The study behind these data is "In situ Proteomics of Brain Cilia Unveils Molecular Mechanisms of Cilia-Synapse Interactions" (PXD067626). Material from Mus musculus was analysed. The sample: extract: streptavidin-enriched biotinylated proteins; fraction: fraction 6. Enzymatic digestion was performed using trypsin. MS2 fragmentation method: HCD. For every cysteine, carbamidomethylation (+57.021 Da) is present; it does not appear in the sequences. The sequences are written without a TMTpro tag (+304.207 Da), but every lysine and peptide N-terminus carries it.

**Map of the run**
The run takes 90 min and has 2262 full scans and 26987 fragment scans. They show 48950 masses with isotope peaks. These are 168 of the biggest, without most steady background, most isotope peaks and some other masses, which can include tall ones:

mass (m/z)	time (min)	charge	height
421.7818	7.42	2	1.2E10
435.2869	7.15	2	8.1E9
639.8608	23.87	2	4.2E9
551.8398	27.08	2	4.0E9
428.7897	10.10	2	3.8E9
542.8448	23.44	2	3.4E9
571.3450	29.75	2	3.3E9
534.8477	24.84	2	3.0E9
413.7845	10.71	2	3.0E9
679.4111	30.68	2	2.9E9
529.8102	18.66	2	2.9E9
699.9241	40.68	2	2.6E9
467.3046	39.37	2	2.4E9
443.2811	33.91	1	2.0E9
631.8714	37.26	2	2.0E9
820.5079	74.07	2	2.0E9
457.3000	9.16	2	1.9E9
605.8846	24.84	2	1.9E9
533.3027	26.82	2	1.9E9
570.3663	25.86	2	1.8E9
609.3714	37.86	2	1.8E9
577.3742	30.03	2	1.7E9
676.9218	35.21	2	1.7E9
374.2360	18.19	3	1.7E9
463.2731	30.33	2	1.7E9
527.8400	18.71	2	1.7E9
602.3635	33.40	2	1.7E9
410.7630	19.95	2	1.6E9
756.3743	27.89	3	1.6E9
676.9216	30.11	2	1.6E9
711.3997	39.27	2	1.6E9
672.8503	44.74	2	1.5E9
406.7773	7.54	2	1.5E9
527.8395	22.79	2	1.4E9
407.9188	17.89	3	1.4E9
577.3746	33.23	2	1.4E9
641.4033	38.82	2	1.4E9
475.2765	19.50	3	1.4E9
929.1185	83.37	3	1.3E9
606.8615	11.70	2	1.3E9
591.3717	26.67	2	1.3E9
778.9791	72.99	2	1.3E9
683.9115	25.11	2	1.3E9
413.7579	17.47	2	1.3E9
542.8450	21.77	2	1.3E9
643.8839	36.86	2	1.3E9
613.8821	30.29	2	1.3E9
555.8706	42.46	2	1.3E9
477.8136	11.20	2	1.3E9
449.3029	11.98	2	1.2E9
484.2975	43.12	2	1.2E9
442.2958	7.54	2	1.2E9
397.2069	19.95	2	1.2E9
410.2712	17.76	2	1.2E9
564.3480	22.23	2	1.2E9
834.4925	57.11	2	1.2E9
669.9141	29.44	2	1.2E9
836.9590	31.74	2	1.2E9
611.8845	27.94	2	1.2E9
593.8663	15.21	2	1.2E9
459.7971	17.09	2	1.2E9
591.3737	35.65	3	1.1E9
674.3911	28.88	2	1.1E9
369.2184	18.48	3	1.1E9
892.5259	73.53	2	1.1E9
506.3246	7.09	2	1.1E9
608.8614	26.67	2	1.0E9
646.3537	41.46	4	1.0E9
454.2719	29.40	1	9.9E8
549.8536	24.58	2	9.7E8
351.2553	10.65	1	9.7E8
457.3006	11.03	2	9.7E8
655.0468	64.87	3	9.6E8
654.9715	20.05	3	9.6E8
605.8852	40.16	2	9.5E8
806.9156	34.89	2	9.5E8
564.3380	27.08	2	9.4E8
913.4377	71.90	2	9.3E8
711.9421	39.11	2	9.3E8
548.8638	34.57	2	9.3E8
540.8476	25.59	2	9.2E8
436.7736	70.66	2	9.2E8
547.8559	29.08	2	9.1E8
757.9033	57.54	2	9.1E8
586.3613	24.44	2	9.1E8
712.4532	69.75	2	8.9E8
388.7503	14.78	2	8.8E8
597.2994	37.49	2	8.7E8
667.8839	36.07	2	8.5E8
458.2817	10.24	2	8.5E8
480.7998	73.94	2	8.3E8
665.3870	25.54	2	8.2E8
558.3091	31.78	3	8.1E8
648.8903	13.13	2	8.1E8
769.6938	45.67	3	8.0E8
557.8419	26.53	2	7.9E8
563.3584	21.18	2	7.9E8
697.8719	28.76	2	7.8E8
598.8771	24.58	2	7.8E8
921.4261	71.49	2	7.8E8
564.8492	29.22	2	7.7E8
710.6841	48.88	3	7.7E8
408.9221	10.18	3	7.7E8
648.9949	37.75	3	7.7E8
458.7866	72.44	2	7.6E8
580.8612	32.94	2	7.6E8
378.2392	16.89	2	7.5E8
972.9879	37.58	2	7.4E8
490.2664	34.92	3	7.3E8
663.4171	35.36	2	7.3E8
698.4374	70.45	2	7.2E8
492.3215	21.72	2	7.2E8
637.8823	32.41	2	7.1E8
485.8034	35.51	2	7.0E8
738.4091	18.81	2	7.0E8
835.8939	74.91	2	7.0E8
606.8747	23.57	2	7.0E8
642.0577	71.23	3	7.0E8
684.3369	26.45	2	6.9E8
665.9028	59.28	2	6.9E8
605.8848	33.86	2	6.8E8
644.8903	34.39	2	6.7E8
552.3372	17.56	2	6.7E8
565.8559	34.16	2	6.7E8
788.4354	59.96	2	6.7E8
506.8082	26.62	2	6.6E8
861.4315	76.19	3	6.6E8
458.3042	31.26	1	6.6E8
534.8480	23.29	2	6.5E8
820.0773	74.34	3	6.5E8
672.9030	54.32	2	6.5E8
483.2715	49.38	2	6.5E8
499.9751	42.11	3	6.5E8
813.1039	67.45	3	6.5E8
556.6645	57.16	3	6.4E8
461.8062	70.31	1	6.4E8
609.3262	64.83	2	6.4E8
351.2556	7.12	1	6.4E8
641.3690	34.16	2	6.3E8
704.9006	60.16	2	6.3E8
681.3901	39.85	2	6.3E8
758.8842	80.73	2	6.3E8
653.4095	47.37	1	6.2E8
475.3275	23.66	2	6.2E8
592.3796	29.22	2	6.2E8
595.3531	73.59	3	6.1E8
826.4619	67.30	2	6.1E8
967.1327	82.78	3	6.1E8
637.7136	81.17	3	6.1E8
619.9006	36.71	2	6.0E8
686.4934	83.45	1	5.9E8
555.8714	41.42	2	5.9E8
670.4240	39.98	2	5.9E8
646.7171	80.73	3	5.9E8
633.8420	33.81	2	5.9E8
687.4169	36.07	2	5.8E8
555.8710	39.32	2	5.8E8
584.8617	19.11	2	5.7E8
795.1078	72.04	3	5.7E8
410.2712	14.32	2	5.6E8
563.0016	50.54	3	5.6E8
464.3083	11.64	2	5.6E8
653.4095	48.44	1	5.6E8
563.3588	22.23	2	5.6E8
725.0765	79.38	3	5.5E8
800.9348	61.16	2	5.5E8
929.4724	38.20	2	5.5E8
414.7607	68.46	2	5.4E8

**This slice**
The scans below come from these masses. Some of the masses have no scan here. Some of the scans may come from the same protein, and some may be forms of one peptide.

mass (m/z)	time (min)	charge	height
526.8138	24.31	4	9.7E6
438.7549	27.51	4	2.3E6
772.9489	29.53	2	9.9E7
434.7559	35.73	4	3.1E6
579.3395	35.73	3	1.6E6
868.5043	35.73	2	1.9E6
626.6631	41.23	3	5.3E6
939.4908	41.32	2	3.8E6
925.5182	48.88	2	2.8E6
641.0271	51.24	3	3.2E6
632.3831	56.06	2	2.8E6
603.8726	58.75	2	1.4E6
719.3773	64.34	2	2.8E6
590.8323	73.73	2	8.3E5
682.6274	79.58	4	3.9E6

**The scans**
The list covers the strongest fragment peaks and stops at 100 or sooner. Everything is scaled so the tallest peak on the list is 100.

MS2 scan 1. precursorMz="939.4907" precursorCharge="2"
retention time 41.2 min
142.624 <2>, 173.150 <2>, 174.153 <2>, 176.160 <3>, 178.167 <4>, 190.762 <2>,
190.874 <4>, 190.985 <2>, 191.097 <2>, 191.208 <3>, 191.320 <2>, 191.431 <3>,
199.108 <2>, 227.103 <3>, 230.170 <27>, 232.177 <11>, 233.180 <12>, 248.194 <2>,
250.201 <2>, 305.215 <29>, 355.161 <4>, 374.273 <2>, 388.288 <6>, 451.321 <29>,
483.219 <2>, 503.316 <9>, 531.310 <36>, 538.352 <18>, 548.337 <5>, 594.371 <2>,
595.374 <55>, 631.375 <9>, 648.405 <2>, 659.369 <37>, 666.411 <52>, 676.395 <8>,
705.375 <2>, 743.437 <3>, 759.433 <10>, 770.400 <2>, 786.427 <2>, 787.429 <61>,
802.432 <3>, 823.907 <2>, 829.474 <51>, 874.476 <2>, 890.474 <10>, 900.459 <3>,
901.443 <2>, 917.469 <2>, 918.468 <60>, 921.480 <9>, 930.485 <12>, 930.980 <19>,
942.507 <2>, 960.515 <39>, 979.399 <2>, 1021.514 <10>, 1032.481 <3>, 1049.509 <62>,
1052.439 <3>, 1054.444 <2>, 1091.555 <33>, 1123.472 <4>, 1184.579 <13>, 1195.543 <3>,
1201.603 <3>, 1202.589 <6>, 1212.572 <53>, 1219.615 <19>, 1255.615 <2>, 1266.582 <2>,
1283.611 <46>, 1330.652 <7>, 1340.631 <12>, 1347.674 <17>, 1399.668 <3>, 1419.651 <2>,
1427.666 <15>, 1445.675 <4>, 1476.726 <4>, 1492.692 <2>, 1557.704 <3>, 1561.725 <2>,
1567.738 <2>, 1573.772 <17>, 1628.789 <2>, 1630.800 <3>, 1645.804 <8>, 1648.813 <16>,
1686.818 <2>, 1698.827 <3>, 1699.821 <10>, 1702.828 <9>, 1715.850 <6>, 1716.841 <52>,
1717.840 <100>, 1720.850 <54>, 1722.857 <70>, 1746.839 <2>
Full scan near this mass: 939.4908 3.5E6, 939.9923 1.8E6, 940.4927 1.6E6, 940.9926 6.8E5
Peptide: PEQQMMYAGSK
Assignment confidence: 0.99
From: Glia maturation factor beta (Gmfb, Q9CQI3) (or a close relative)
Ion assignments: 305.215 is intact tag, 374.273 is a1, 451.321 is y1, 503.316 is a2, 531.310 is b2, 538.352 is y2, 595.374 is y3, 631.375 is a3, 648.405 is y4-H2O, 659.369 is b3, 666.411 is y4, 759.433 is a4, 770.400 is b4-NH3, 787.429 is b4, 829.474 is y5, 890.474 is a5, 900.459 is b5-H2O, 901.443 is b5-NH3, 918.468 is b5, 930.485 is p-H2O^2, 930.980 is p-NH3^2, 942.507 is y6-H2O, 960.515 is y6, 1021.514 is a6, 1032.481 is b6-NH3, 1049.509 is b6, 1091.555 is y7, 1184.579 is a7, 1195.543 is b7-NH3, 1201.603 is y8-H2O, 1202.589 is y8-NH3, 1212.572 is b7, 1219.615 is y8, 1255.615 is a8, 1266.582 is b8-NH3, 1283.611 is b8, 1330.652 is y9-NH3, 1340.631 is b9, 1347.674 is y9, 1399.668 is a10, 1427.666 is b10, 1476.726 is y10

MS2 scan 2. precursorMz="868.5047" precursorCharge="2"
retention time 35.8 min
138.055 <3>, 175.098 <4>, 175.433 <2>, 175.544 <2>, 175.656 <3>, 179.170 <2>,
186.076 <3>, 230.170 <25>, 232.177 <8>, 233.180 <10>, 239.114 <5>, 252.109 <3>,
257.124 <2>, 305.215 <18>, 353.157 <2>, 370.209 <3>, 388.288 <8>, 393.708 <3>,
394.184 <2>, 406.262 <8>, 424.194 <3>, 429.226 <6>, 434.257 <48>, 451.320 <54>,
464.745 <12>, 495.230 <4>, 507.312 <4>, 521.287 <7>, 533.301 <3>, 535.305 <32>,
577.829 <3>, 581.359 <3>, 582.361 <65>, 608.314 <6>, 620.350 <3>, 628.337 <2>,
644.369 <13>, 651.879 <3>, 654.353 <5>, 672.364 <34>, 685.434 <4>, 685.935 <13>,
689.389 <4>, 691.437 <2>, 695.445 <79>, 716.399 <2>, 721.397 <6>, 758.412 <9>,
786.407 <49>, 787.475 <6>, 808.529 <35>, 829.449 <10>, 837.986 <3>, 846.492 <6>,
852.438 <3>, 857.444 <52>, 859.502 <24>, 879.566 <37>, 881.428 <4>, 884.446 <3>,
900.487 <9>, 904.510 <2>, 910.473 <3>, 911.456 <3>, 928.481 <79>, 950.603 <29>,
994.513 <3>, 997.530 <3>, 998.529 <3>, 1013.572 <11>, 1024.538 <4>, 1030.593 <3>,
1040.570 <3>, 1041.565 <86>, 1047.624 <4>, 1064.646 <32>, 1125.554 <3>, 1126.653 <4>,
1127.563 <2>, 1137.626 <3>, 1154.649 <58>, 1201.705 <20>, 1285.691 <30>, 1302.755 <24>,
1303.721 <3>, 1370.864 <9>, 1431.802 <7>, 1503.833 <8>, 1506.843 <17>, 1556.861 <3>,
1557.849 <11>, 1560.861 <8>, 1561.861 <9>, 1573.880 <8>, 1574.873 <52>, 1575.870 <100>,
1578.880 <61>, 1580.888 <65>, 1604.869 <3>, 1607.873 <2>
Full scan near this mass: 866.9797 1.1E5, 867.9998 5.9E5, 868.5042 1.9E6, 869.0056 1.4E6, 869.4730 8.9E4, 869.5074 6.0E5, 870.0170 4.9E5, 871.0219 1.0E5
Peptide: ETHNAAIIMK
Assignment confidence: 0.99
From: Glia maturation factor beta (Gmfb, Q9CQI3)
Ion assignments: 239.114 is internal TH, 252.109 is internal HN, 257.124 is internal NAA, 305.215 is intact tag, 353.157 is internal THN, 370.209 is internal NAAI, 394.184 is internal HNAA, 406.262 is a1, 424.194 is internal THNA, 429.226 is b5^2, 434.257 is b1, 451.320 is y1, 464.745 is b6^2, 507.312 is a2, 521.287 is b7^2, 535.305 is b2, 577.829 is b8^2, 582.361 is y2, 644.369 is a3, 651.879 is y9^2, 654.353 is b3-H2O, 672.364 is b3, 695.445 is y3, 758.412 is a4, 786.407 is b4, 808.529 is y4, 829.449 is a5, 857.444 is b5, 859.502 is p-H2O^2, 879.566 is y5, 900.487 is a6, 910.473 is b6-H2O, 911.456 is b6-NH3, 928.481 is b6, 950.603 is y6, 1013.572 is a7, 1024.538 is b7-NH3, 1041.565 is b7, 1047.624 is y7-NH3, 1064.646 is y7, 1126.653 is a8, 1137.626 is b8-NH3, 1154.649 is b8, 1201.705 is y8, 1285.691 is b9, 1302.755 is y9

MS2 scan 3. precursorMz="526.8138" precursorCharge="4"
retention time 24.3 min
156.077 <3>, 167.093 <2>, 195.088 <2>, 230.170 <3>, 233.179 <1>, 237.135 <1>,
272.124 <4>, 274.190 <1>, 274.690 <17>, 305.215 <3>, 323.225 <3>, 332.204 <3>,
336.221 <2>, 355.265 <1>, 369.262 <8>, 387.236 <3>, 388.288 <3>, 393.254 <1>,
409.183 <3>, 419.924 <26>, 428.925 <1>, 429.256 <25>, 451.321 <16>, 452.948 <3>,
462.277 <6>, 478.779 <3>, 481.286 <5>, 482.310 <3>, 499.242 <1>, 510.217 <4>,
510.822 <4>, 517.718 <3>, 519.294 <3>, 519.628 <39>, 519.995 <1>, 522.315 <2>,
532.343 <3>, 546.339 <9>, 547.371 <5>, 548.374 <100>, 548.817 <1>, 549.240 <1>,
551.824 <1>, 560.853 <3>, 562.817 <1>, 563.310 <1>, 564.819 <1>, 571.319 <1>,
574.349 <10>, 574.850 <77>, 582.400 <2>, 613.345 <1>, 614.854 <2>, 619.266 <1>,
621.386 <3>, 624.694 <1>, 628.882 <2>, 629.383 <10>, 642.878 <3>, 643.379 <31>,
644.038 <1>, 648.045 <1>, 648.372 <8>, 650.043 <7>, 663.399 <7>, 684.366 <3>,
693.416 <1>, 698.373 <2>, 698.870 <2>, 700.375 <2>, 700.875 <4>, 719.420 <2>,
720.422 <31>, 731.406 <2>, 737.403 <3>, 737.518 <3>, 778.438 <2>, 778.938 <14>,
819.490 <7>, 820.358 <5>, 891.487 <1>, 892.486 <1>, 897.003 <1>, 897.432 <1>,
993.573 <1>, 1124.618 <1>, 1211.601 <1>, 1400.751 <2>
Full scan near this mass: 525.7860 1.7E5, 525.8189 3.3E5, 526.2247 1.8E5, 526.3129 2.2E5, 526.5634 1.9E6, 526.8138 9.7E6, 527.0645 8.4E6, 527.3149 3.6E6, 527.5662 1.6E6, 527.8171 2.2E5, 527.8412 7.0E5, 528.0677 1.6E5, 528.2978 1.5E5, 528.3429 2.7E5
Peptide: KPEGAGHVGDPK
Assignment confidence: 0.99
From: RIKEN cDNA 2200002D01 gene (2200002D01Rik, Q9D809)
Ion assignments: 167.093 is internal GH-CO, 195.088 is internal GH, 237.135 is internal HV, 272.124 is internal VGD, 274.690 is y2^2, 305.215 is intact tag, 332.204 is y3^2, 369.262 is b1^2, 409.183 is internal HVGD, 429.256 is b7^3, 451.321 is y1, 462.277 is b8^3, 478.779 is y6^2, 481.286 is b9^3, 482.310 is b3^2, 510.822 is b4^2, 519.628 is b10^3, 522.315 is p-H2O^4, 546.339 is b5^2, 548.374 is y2, 549.240 is internal PEGAGH, 571.319 is y9^2, 574.850 is b6^2, 643.379 is b7^2, 663.399 is y3, 684.366 is y11^2, 720.422 is y4, 737.518 is b1, 778.938 is b10^2, 819.490 is y5

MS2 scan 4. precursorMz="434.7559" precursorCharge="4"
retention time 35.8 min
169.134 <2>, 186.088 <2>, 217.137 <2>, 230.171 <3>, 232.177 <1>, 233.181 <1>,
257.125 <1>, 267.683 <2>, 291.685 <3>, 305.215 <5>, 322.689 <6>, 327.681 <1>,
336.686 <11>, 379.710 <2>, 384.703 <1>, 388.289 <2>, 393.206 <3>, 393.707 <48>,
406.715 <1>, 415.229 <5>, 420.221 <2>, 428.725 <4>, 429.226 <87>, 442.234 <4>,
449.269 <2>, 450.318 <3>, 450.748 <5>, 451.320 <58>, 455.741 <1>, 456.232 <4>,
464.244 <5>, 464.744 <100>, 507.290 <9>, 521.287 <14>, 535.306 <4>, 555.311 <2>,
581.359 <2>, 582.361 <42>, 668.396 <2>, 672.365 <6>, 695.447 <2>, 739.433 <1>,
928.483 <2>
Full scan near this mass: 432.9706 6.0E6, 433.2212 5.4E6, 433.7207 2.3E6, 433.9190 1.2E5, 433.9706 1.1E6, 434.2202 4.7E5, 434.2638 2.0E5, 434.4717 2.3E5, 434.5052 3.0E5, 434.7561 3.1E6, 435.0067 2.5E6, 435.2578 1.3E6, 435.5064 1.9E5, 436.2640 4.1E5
Same neutral mass as scan 2, in a different charge state and at about the same time. The peaks in common include scan 2's b3, b5^2, b6, b6^2, b7^2, y1, y2 and y3.
Peptide: ETHNAAIIMK
Assignment confidence: 0.99
From: Glia maturation factor beta (Gmfb, Q9CQI3)
Ion assignments: 186.088 is internal NA, 257.125 is internal NAA, 291.685 is y2^2, 305.215 is intact tag, 327.681 is b3-H2O^2, 336.686 is b3^2, 384.703 is b4-H2O^2, 393.707 is b4^2, 420.221 is b5-H2O^2, 429.226 is b5^2, 451.320 is y1, 455.741 is b6-H2O^2, 456.232 is b6-NH3^2, 464.744 is b6^2, 521.287 is b7^2, 535.306 is b2, 582.361 is y2, 672.365 is b3, 695.447 is y3, 928.483 is b6

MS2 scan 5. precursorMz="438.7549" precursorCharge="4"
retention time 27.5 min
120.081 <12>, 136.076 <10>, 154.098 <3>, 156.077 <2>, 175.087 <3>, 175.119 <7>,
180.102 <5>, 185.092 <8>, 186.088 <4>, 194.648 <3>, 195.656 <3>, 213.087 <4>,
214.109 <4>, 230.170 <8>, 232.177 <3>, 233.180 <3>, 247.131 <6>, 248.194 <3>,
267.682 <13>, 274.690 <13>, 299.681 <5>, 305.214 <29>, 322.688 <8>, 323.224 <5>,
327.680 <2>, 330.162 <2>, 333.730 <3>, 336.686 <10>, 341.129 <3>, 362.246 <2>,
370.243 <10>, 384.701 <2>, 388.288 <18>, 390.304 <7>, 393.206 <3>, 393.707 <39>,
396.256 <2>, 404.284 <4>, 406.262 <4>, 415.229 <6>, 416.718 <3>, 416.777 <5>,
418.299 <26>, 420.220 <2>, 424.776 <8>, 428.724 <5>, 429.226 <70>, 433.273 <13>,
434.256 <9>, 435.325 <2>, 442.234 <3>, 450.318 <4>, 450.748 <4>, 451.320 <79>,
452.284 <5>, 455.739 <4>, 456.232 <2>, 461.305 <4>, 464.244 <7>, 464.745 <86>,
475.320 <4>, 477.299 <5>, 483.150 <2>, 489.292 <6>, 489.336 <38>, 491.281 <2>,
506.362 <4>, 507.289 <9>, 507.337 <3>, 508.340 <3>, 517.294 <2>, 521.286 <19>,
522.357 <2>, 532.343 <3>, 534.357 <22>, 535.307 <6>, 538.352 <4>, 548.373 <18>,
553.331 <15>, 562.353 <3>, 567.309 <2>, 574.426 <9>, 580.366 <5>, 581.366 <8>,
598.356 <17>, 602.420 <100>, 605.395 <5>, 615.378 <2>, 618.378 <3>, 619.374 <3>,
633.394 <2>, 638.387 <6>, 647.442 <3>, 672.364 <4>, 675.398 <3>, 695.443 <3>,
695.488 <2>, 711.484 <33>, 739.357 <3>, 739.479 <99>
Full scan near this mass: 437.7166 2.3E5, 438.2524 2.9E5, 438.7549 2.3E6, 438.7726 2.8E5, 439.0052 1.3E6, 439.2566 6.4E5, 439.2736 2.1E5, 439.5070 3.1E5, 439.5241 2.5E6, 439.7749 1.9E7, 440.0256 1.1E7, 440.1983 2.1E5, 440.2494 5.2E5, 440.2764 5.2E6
Relative to scan 2, this peptide measures about 16.00 Da heavier. Recurring here: scan 2's b1, b2, b3, b5^2, b6^2, b7^2 and y1. Moved by the same mass: that scan's y2 to 598.356.
Peptide: ETHNAAIIM[+15.9949]K
Assignment confidence: 0.99
From: Glia maturation factor beta (Gmfb, Q9CQI3)
Ion assignments: 267.682 is y2-CH4SO^2, 299.681 is y2^2, 305.214 is intact tag, 327.680 is b3-H2O^2, 336.686 is b3^2, 384.701 is b4-H2O^2, 393.707 is b4^2, 406.262 is a1, 420.220 is b5-H2O^2, 429.226 is b5^2, 434.256 is b1, 451.320 is y1, 455.739 is b6-H2O^2, 456.232 is b6-NH3^2, 464.745 is b6^2, 517.294 is b2-H2O, 521.286 is b7^2, 534.357 is y2-CH4SO, 535.307 is b2, 598.356 is y2, 647.442 is y3-CH4SO, 672.364 is b3

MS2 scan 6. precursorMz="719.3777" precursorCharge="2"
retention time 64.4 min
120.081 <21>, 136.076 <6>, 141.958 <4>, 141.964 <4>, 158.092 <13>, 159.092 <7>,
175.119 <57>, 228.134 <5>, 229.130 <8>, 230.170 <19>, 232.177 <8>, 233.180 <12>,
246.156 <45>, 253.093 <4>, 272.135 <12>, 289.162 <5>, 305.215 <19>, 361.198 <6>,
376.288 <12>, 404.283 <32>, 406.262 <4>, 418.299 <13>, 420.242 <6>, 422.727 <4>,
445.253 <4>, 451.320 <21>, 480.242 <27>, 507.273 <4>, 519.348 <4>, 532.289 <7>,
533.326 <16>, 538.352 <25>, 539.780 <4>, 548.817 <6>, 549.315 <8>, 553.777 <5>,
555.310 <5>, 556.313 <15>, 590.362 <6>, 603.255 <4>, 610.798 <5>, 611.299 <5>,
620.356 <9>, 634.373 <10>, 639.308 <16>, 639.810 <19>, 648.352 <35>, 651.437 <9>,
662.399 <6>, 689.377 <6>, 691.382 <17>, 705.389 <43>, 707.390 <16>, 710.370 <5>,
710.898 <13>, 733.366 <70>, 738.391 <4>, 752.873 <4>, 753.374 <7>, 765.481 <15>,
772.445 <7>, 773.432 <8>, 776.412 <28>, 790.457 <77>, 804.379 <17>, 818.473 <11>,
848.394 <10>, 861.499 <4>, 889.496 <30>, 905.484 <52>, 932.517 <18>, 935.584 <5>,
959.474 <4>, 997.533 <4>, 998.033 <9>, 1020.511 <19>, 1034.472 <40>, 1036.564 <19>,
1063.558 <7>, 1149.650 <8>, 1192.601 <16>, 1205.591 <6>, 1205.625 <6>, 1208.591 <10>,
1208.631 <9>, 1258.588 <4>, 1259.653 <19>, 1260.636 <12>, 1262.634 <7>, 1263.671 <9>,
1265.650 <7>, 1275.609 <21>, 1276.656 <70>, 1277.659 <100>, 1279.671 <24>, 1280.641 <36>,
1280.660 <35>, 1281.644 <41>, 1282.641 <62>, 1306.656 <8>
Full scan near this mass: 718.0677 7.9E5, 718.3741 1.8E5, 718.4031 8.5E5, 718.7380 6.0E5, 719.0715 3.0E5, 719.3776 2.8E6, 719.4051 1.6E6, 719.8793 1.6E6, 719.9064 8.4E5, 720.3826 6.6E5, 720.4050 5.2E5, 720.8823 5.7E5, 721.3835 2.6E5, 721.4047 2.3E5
Peptide: VWDLNMEAR
Assignment confidence: 0.99
From: Serine/threonine-protein phosphatase 2A 55 kDa regulatory subunit B gamma isoform (Ppp2r2c, Q8BG02)
Ion assignments: 158.092 is y1-NH3, 159.092 is Imm-W, 175.119 is y1, 229.130 is y2-NH3, 246.156 is y2, 305.215 is intact tag, 376.288 is a1, 404.283 is b1, 590.362 is b2, 603.255 is y5-NH3, 705.389 is b3, 710.370 is p-H2O^2, 733.366 is y6, 818.473 is b4, 848.394 is y7, 932.517 is b5, 1034.472 is y8, 1063.558 is b6, 1192.601 is b7

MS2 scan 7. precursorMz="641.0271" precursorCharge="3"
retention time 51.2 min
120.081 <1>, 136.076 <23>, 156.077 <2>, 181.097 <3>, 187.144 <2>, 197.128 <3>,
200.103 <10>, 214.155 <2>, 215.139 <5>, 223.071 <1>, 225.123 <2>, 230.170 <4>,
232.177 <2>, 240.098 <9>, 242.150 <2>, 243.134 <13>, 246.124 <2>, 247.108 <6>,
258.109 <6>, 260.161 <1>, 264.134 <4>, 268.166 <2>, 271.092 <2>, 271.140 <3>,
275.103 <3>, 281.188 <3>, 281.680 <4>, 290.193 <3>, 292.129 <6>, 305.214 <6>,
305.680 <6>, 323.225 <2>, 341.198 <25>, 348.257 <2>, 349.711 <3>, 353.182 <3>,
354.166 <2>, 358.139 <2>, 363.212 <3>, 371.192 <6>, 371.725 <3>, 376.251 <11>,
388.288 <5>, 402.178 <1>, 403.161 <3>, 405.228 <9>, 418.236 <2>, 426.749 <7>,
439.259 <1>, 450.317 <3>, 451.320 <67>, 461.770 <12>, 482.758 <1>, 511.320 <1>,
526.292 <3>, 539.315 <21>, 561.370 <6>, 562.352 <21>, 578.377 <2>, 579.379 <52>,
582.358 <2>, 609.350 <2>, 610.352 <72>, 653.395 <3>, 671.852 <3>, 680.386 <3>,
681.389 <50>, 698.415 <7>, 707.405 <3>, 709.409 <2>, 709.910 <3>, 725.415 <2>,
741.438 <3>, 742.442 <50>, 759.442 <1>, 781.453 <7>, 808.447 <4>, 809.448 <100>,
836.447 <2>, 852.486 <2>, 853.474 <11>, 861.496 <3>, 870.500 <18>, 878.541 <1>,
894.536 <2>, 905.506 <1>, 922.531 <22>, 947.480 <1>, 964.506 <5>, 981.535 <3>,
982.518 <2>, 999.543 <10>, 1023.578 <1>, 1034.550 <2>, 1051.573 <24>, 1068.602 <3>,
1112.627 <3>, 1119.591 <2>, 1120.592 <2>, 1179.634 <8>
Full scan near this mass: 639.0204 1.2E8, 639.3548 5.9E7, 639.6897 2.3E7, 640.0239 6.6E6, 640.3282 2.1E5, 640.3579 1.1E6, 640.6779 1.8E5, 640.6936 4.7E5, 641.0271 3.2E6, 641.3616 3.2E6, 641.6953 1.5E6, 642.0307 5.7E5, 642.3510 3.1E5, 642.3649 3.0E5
Peptide: AYAAQLEQYQK
Assignment confidence: 0.99
From: Beta-soluble NSF attachment protein (Napb, P28663)
Ion assignments: 136.076 is Imm-Y, 200.103 is internal AQ, 214.155 is internal QL-CO, 215.139 is internal LE-CO, 225.123 is internal LE-H2O, 240.098 is internal EQ-H2O, 242.150 is internal QL, 243.134 is internal LE, 258.109 is internal EQ, 264.134 is internal QY-CO, 271.140 is internal AAQ, 281.680 is y2-NH3^2, 290.193 is y2^2, 292.129 is internal QY, 305.214 is intact tag, 348.257 is a1, 353.182 is internal QLE-H2O, 363.212 is y3-NH3^2, 371.192 is internal QLE, 371.725 is y3^2, 376.251 is b1, 451.320 is y1, 511.320 is a2, 539.315 is b2, 561.370 is y2-H2O, 562.352 is y2-NH3, 579.379 is y2, 582.358 is a3, 610.352 is b3, 653.395 is a4, 681.389 is b4, 725.415 is y3-NH3, 742.442 is y3, 781.453 is a5, 809.448 is b5, 852.486 is y4-H2O, 853.474 is y4-NH3, 870.500 is y4, 894.536 is a6, 905.506 is b6-NH3, 922.531 is b6, 981.535 is y5-H2O, 982.518 is y5-NH3, 999.543 is y5, 1023.578 is a7, 1034.550 is b7-NH3, 1051.573 is b7, 1112.627 is y6, 1179.634 is b8

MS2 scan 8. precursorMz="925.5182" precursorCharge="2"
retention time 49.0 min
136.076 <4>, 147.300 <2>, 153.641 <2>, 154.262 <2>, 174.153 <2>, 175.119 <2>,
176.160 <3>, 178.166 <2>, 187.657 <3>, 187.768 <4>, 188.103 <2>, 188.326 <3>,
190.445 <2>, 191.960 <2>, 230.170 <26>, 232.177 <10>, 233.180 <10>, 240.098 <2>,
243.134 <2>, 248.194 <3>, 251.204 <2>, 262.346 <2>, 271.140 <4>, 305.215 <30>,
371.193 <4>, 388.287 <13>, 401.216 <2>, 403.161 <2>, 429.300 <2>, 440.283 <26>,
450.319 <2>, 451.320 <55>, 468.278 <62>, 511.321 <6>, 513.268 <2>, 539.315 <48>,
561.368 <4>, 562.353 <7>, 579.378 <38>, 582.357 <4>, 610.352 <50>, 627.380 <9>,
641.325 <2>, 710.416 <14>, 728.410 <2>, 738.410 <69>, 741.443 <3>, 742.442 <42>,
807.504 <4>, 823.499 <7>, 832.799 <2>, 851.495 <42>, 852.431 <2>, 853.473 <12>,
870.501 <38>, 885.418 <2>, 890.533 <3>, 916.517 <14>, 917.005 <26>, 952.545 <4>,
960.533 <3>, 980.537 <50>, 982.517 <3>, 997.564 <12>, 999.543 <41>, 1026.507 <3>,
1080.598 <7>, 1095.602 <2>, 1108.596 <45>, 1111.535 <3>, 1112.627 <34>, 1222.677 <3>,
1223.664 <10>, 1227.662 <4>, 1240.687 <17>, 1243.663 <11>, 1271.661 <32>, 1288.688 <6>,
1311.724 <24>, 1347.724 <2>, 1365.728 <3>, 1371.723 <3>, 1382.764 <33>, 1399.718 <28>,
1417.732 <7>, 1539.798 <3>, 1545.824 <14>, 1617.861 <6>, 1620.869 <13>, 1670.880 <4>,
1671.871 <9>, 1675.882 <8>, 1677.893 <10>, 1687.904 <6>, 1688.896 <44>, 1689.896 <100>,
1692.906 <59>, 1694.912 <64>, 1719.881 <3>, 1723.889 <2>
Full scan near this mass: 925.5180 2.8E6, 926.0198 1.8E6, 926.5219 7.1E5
Against scan 7, the neutral mass is about 71.04 Da lighter. Shared peaks include scan 7's y1, y2, y3, y4, y5 and y6. Moved by the same mass: that scan's b2 to 468.278 (b1 here), b3 to 539.315 (b2 here), b4 to 610.352 (b3 here), b5 to 738.410 (b4 here), b6 to 851.495 (b5 here).
Peptide: YAAQLEQYQK
Assignment confidence: 0.99
From: Beta-soluble NSF attachment protein (Napb, P28663) (or a close relative)
Ion assignments: 136.076 is Imm-Y, 243.134 is internal LE, 271.140 is internal AAQ, 305.215 is intact tag, 371.193 is internal QLE, 440.283 is a1, 451.320 is y1, 468.278 is b1, 511.321 is a2, 539.315 is b2, 561.368 is y2-H2O, 562.353 is y2-NH3, 579.378 is y2, 582.357 is a3, 610.352 is b3, 710.416 is a4, 738.410 is b4, 742.442 is y3, 823.499 is a5, 851.495 is b5, 853.473 is y4-NH3, 870.501 is y4, 916.517 is p-H2O^2, 917.005 is p-NH3^2, 952.545 is a6, 980.537 is b6, 982.517 is y5-NH3, 999.543 is y5, 1080.598 is a7, 1095.602 is y6-NH3, 1108.596 is b7, 1112.627 is y6, 1222.677 is y7-H2O, 1223.664 is y7-NH3, 1240.687 is y7, 1243.663 is a8, 1271.661 is b8, 1311.724 is y8, 1365.728 is y9-NH3, 1371.723 is a9, 1382.764 is y9, 1399.718 is b9

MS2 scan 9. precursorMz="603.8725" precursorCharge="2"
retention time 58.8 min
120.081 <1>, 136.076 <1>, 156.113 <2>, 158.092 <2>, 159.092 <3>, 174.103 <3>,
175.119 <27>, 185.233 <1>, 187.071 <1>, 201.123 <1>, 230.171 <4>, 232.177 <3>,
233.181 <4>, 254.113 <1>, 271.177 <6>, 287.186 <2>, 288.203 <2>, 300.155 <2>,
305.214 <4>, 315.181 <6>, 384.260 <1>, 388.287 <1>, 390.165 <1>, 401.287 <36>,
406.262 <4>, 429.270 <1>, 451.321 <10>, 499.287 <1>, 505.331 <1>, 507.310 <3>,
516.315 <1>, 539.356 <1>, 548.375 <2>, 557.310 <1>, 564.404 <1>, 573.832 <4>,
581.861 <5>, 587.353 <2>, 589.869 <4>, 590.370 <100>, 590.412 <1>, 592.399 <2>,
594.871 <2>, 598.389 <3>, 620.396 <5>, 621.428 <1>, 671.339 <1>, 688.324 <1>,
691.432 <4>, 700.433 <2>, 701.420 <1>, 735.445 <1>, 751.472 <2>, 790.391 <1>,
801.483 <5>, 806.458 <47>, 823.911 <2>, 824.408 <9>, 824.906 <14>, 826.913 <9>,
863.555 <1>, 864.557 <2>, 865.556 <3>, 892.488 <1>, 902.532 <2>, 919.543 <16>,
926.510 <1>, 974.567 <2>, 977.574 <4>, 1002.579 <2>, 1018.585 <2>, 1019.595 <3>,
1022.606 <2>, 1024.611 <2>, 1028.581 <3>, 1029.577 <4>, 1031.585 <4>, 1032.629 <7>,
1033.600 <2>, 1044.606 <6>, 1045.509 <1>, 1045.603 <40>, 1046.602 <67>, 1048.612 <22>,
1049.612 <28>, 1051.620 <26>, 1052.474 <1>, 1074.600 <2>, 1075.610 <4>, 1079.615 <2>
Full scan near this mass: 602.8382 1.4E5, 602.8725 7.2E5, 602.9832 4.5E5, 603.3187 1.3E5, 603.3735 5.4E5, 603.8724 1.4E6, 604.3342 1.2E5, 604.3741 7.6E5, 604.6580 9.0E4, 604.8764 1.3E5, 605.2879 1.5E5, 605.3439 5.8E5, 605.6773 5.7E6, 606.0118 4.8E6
Peptide: TLTADILR
Assignment confidence: 0.90
Lower-ranked matches: TTLADILR, probability 0.05
From: Protein arginine methyltransferase NDUFAF7, mitochondrial (Ndufaf7, Q9CWG8)
Ion assignments (first sequence): 158.092 is y1-NH3, 175.119 is y1, 271.177 is y2-NH3, 288.203 is y2, 300.155 is internal ADI, 305.214 is intact tag, 384.260 is y3-NH3, 401.287 is y3, 406.262 is b1, 499.287 is y4-NH3, 516.315 is y4, 587.353 is y5, 592.399 is a3, 594.871 is p-H2O^2, 620.396 is b3, 691.432 is b4, 801.483 is y7, 806.458 is b5, 919.543 is b6, 1032.629 is b7

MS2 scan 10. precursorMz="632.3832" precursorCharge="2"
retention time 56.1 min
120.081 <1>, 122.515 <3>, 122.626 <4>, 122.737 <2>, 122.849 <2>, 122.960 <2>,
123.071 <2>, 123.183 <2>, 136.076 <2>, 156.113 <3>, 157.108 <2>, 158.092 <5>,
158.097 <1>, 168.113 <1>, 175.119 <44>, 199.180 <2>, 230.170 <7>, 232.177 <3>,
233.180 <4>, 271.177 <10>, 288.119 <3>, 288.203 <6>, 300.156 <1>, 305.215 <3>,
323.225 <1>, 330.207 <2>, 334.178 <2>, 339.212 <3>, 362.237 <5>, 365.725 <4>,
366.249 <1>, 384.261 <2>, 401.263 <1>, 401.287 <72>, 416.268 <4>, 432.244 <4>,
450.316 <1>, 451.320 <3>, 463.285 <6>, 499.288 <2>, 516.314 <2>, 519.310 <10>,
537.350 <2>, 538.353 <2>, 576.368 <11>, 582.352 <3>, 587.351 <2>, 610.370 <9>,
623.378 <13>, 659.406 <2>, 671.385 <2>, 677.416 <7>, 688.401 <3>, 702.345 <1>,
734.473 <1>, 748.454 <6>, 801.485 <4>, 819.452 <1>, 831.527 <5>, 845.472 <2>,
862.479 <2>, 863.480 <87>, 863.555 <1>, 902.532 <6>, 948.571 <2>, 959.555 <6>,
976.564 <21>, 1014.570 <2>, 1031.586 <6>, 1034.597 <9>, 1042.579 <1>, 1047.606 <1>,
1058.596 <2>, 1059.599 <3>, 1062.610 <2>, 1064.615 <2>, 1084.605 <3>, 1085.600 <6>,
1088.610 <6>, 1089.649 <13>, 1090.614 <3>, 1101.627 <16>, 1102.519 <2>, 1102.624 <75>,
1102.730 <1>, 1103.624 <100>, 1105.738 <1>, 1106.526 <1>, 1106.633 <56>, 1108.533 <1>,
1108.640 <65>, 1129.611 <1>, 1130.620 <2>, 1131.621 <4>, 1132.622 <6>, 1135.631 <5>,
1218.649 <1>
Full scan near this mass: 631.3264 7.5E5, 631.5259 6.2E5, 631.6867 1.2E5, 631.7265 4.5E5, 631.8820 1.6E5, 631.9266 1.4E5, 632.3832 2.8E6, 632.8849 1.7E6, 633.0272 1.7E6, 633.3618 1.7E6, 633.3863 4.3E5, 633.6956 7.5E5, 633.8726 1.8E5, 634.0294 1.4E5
Compared with scan 9, this peptide measures about 57.02 Da heavier. The peaks in common include scan 9's y1, y2, y3, y4, y5 and y7. Shifted by that mass: that scan's b1 to 463.285 (b2 here), b3 to 677.416 (b4 here), b4 to 748.454 (b5 here), b5 to 863.480 (b6 here), b6 to 976.564 (b7 here).
Peptide: GTLTADILR
Assignment confidence: 0.99
From: Protein arginine methyltransferase NDUFAF7, mitochondrial (Ndufaf7, Q9CWG8)
Ion assignments: 157.108 is y1-H2O, 158.092 is y1-NH3, 175.119 is y1, 271.177 is y2-NH3, 288.119 is internal TAD, 288.203 is y2, 300.156 is internal ADI, 305.215 is intact tag, 362.237 is b1, 384.261 is y3-NH3, 401.287 is y3, 463.285 is b2, 499.288 is y4-NH3, 516.314 is y4, 576.368 is b3, 587.351 is y5, 623.378 is p-H2O^2, 659.406 is b4-H2O, 677.416 is b4, 688.401 is y6, 748.454 is b5, 801.485 is y7, 845.472 is b6-H2O, 863.480 is b6, 902.532 is y8, 948.571 is a7, 976.564 is b7, 1089.649 is b8

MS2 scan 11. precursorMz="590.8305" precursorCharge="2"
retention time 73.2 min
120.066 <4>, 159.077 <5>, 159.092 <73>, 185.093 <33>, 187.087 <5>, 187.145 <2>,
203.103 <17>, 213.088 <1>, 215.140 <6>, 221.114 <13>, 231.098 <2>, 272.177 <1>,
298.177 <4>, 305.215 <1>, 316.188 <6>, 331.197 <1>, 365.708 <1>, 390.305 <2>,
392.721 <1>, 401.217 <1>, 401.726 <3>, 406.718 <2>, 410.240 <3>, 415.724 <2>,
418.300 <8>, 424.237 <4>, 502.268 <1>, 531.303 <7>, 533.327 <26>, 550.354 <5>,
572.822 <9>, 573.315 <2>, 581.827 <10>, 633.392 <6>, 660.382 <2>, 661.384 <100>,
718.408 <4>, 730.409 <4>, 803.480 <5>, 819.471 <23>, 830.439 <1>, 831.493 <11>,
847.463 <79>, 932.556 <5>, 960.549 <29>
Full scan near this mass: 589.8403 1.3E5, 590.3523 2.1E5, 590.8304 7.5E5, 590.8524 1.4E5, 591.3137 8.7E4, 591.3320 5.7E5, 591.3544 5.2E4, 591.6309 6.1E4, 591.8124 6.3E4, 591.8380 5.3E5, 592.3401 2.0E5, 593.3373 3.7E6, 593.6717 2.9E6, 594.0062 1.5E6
Peptide: LDQWLTT
Assignment confidence: 0.99
From: Beta-soluble NSF attachment protein (Napb, P28663) (or a close relative)
Ion assignments: 120.066 is y1, 159.092 is Imm-W, 187.145 is internal LT-CO, 203.103 is y2-H2O, 215.140 is internal LT, 221.114 is y2, 305.215 is intact tag, 316.188 is y3-H2O, 390.305 is a1, 401.217 is internal WLT, 418.300 is b1, 502.268 is y4-H2O, 533.327 is b2, 581.827 is p-H2O^2, 633.392 is a3, 661.384 is b3, 819.471 is a4, 830.439 is b4-NH3, 847.463 is b4, 932.556 is a5, 960.549 is b5

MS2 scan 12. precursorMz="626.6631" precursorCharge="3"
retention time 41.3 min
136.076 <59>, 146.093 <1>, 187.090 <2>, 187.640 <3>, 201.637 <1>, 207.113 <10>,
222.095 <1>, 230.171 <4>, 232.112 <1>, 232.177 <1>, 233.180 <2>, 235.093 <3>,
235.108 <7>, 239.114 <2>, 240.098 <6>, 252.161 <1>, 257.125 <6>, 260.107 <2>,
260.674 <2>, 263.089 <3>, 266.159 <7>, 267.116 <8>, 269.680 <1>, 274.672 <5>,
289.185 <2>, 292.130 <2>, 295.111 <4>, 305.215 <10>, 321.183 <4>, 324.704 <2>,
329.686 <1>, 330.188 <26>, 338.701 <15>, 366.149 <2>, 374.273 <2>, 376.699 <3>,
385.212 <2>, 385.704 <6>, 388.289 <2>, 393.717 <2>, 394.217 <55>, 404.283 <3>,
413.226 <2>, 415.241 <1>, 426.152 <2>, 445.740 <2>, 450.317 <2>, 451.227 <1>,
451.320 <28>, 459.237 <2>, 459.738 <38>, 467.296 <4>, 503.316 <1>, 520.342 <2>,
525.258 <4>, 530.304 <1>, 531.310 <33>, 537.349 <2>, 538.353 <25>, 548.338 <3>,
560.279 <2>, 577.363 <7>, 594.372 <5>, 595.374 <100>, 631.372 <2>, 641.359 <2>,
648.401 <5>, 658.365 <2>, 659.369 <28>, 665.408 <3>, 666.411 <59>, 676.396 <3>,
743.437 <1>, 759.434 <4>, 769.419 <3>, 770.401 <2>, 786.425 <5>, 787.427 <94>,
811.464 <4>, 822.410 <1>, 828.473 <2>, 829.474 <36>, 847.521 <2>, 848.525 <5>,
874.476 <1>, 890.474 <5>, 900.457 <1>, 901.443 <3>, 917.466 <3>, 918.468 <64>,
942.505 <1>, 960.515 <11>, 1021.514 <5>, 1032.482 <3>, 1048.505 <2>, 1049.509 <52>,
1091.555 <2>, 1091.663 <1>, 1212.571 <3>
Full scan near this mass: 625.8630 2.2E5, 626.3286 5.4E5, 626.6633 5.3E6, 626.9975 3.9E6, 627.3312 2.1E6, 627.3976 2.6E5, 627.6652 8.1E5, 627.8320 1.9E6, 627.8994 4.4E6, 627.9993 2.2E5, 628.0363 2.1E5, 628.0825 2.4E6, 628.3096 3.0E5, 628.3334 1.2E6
The same neutral mass as scan 1, at another charge and at about the same time. The peaks in common include scan 1's b7, y1, y2, y3, y4, y5, y6 and y7.
Peptide: PEQQMMYAGSK
Assignment confidence: 0.99
From: Glia maturation factor beta (Gmfb, Q9CQI3) (or a close relative)
Ion assignments: 136.076 is Imm-Y, 207.113 is internal YA-CO, 232.112 is internal QM-CO, 235.093 is internal MM-CO, 235.108 is internal YA, 257.125 is internal QQ, 260.107 is internal QM, 260.674 is y2-H2O^2, 263.089 is internal MM, 267.116 is internal MY-CO, 269.680 is y2^2, 289.185 is y3-H2O^2, 292.130 is internal YAG, 295.111 is internal MY, 305.215 is intact tag, 324.704 is y4-H2O^2, 366.149 is internal MYA, 374.273 is a1, 415.241 is y5^2, 426.152 is internal MMY, 451.320 is y1, 503.316 is a2, 520.342 is y2-H2O, 531.310 is b2, 538.353 is y2, 577.363 is y3-H2O, 595.374 is y3, 631.372 is a3, 641.359 is b3-H2O, 648.401 is y4-H2O, 659.369 is b3, 666.411 is y4, 759.434 is a4, 769.419 is b4-H2O, 770.401 is b4-NH3, 787.427 is b4, 811.464 is y5-H2O, 829.474 is y5, 890.474 is a5, 900.457 is b5-H2O, 901.443 is b5-NH3, 918.468 is b5, 942.505 is y6-H2O, 960.515 is y6, 1021.514 is a6, 1032.482 is b6-NH3, 1049.509 is b6, 1091.555 is y7, 1212.571 is b7

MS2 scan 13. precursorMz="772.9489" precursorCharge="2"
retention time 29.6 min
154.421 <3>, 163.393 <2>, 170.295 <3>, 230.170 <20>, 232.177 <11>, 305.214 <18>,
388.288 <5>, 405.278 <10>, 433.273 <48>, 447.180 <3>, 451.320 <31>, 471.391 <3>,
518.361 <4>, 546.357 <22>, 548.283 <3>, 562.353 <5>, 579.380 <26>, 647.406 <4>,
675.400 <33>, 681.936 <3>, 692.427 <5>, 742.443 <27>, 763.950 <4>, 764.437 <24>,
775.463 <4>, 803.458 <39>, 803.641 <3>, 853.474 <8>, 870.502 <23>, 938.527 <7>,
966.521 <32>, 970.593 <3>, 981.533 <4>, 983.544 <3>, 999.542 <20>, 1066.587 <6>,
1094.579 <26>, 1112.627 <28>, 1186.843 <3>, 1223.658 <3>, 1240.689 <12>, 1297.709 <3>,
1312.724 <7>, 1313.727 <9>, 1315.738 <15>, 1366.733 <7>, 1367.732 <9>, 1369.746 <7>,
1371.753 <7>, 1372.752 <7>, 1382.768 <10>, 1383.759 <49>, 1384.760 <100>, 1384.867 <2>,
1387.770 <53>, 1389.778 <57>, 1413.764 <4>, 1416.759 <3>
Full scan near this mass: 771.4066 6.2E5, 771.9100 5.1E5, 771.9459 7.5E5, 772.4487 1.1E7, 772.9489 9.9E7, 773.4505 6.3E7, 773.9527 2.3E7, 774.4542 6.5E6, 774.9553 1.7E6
Against scan 8, the neutral mass is about 305.14 Da lighter. Shared peaks include that scan's y1, y2, y3, y4, y5 and y6. Moved by the same mass: scan 8's b4 to 433.273 (b1 here), b5 to 546.357 (b2 here), b6 to 675.400 (b3 here), b7 to 803.458 (b4 here), b8 to 966.521 (b5 here).
Peptide: QLEQYQK
Assignment confidence: 0.99
From: Beta-soluble NSF attachment protein (Napb, P28663) (or a close relative)
Ion assignments: 305.214 is intact tag, 405.278 is a1, 433.273 is b1, 451.320 is y1, 518.361 is a2, 546.357 is b2, 562.353 is y2-NH3, 579.380 is y2, 647.406 is a3, 675.400 is b3, 742.443 is y3, 763.950 is p-H2O^2, 764.437 is p-NH3^2, 775.463 is a4, 803.458 is b4, 853.474 is y4-NH3, 870.502 is y4, 938.527 is a5, 966.521 is b5, 981.533 is y5-H2O, 999.542 is y5, 1066.587 is a6, 1094.579 is b6, 1112.627 is y6

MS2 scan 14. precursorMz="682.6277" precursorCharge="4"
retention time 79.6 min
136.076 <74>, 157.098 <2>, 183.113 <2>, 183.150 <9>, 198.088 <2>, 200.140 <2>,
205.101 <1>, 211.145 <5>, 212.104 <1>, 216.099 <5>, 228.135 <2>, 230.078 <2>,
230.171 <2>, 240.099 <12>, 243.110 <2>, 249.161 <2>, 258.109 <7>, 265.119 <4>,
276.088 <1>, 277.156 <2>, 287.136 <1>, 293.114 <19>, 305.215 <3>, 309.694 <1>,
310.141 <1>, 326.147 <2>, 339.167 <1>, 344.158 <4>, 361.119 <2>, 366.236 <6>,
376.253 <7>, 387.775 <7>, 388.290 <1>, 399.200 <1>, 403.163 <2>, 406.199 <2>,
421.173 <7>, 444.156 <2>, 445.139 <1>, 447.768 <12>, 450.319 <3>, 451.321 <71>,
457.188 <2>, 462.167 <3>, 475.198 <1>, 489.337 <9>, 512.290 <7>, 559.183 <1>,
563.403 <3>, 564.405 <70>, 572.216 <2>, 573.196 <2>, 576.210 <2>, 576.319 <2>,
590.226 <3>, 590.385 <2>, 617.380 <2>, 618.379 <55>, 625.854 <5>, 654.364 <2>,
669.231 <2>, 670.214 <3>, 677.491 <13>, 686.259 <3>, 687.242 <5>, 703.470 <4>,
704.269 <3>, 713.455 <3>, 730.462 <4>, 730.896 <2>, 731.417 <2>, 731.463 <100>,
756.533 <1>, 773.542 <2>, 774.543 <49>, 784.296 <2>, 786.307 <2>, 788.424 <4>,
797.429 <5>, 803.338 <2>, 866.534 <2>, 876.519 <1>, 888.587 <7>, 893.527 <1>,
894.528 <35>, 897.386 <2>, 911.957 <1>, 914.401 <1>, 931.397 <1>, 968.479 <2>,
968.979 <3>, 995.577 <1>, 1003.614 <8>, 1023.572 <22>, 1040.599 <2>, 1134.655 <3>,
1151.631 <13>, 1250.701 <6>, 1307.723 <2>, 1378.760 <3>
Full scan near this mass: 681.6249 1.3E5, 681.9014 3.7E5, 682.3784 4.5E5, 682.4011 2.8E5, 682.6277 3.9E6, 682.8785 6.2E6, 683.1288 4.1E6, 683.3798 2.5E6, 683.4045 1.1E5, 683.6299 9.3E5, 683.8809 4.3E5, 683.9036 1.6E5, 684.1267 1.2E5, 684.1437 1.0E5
Peptide: AIEIYEQVGANTMDNPLLK
Assignment confidence: 0.99
From: Beta-soluble NSF attachment protein (Napb, P28663)
Ion assignments: 136.076 is Imm-Y, 157.098 is internal VG, 183.150 is internal PL-CO, 198.088 is internal NT-H2O, 200.140 is internal QV-CO, 211.145 is internal PL, 212.104 is internal NP, 216.099 is internal NT, 228.135 is internal QV, 230.078 is internal DN, 240.099 is internal EQ-H2O, 243.110 is internal GAN, 249.161 is internal IY-CO, 258.109 is internal EQ, 265.119 is internal YE-CO, 277.156 is internal IY, 287.136 is internal ANT, 293.114 is internal YE, 305.215 is intact tag, 344.158 is internal GANT, 361.119 is internal MDN, 376.253 is b1, 387.775 is y4^2, 403.163 is internal YEQ-H2O, 406.199 is internal EIY, 421.173 is internal YEQ, 451.321 is y1, 462.167 is internal NTMD, 489.337 is b2, 564.405 is y2, 590.385 is a3, 618.379 is b3, 677.491 is y3, 703.470 is a4, 713.455 is b4-H2O, 730.896 is y11-NH3^2, 731.463 is b4, 756.533 is y4-H2O, 774.543 is y4, 866.534 is a5, 876.519 is b5-H2O, 888.587 is y5, 894.528 is b5, 995.577 is a6, 1003.614 is y6, 1023.572 is b6, 1134.655 is y7, 1151.631 is b7, 1250.701 is b8, 1307.723 is b9, 1378.760 is b10

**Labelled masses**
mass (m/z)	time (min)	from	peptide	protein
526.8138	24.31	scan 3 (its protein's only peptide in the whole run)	KPEGAGHVGDPK	RIKEN cDNA 2200002D01 gene (Q9D809) (rests on one peptide)
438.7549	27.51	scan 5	ETHNAAIIM[+15.9949]K	Gmfb
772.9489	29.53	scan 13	QLEQYQK	Napb (or a close relative)
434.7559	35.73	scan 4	ETHNAAIIMK	Gmfb
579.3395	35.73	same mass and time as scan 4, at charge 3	ETHNAAIIMK	Gmfb
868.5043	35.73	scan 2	ETHNAAIIMK	Gmfb
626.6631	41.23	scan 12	PEQQMMYAGSK	Gmfb (or a close relative)
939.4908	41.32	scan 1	PEQQMMYAGSK	Gmfb (or a close relative)
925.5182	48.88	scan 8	YAAQLEQYQK	Napb (or a close relative)
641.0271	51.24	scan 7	AYAAQLEQYQK	Napb
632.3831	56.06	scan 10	GTLTADILR	Ndufaf7
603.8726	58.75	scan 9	TLTADILR	Ndufaf7
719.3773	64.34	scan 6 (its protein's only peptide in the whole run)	VWDLNMEAR	Ppp2r2c (rests on one peptide)
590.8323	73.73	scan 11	LDQWLTT	Napb (or a close relative)
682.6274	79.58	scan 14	AIEIYEQVGANTMDNPLLK	Napb

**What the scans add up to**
- Scans 1, 2, 4, 5 and 12: 2 peptides of Glia maturation factor beta (Gmfb, Q9CQI3). These scans cover residues 26-35 and 98-108 of its 142 residues. 1 of the peptides could also come from a close relative.
- Scans 7, 8, 11, 13 and 14: 5 peptides of Beta-soluble NSF attachment protein (Napb, P28663). These scans cover residues 170-199 and 272-278 of its 298 residues. 3 of the peptides could also come from a close relative.
- Scans 9 and 10: 2 peptides of Protein arginine methyltransferase NDUFAF7, mitochondrial (Ndufaf7, Q9CWG8). These scans cover residues 123-131 of its 436 residues.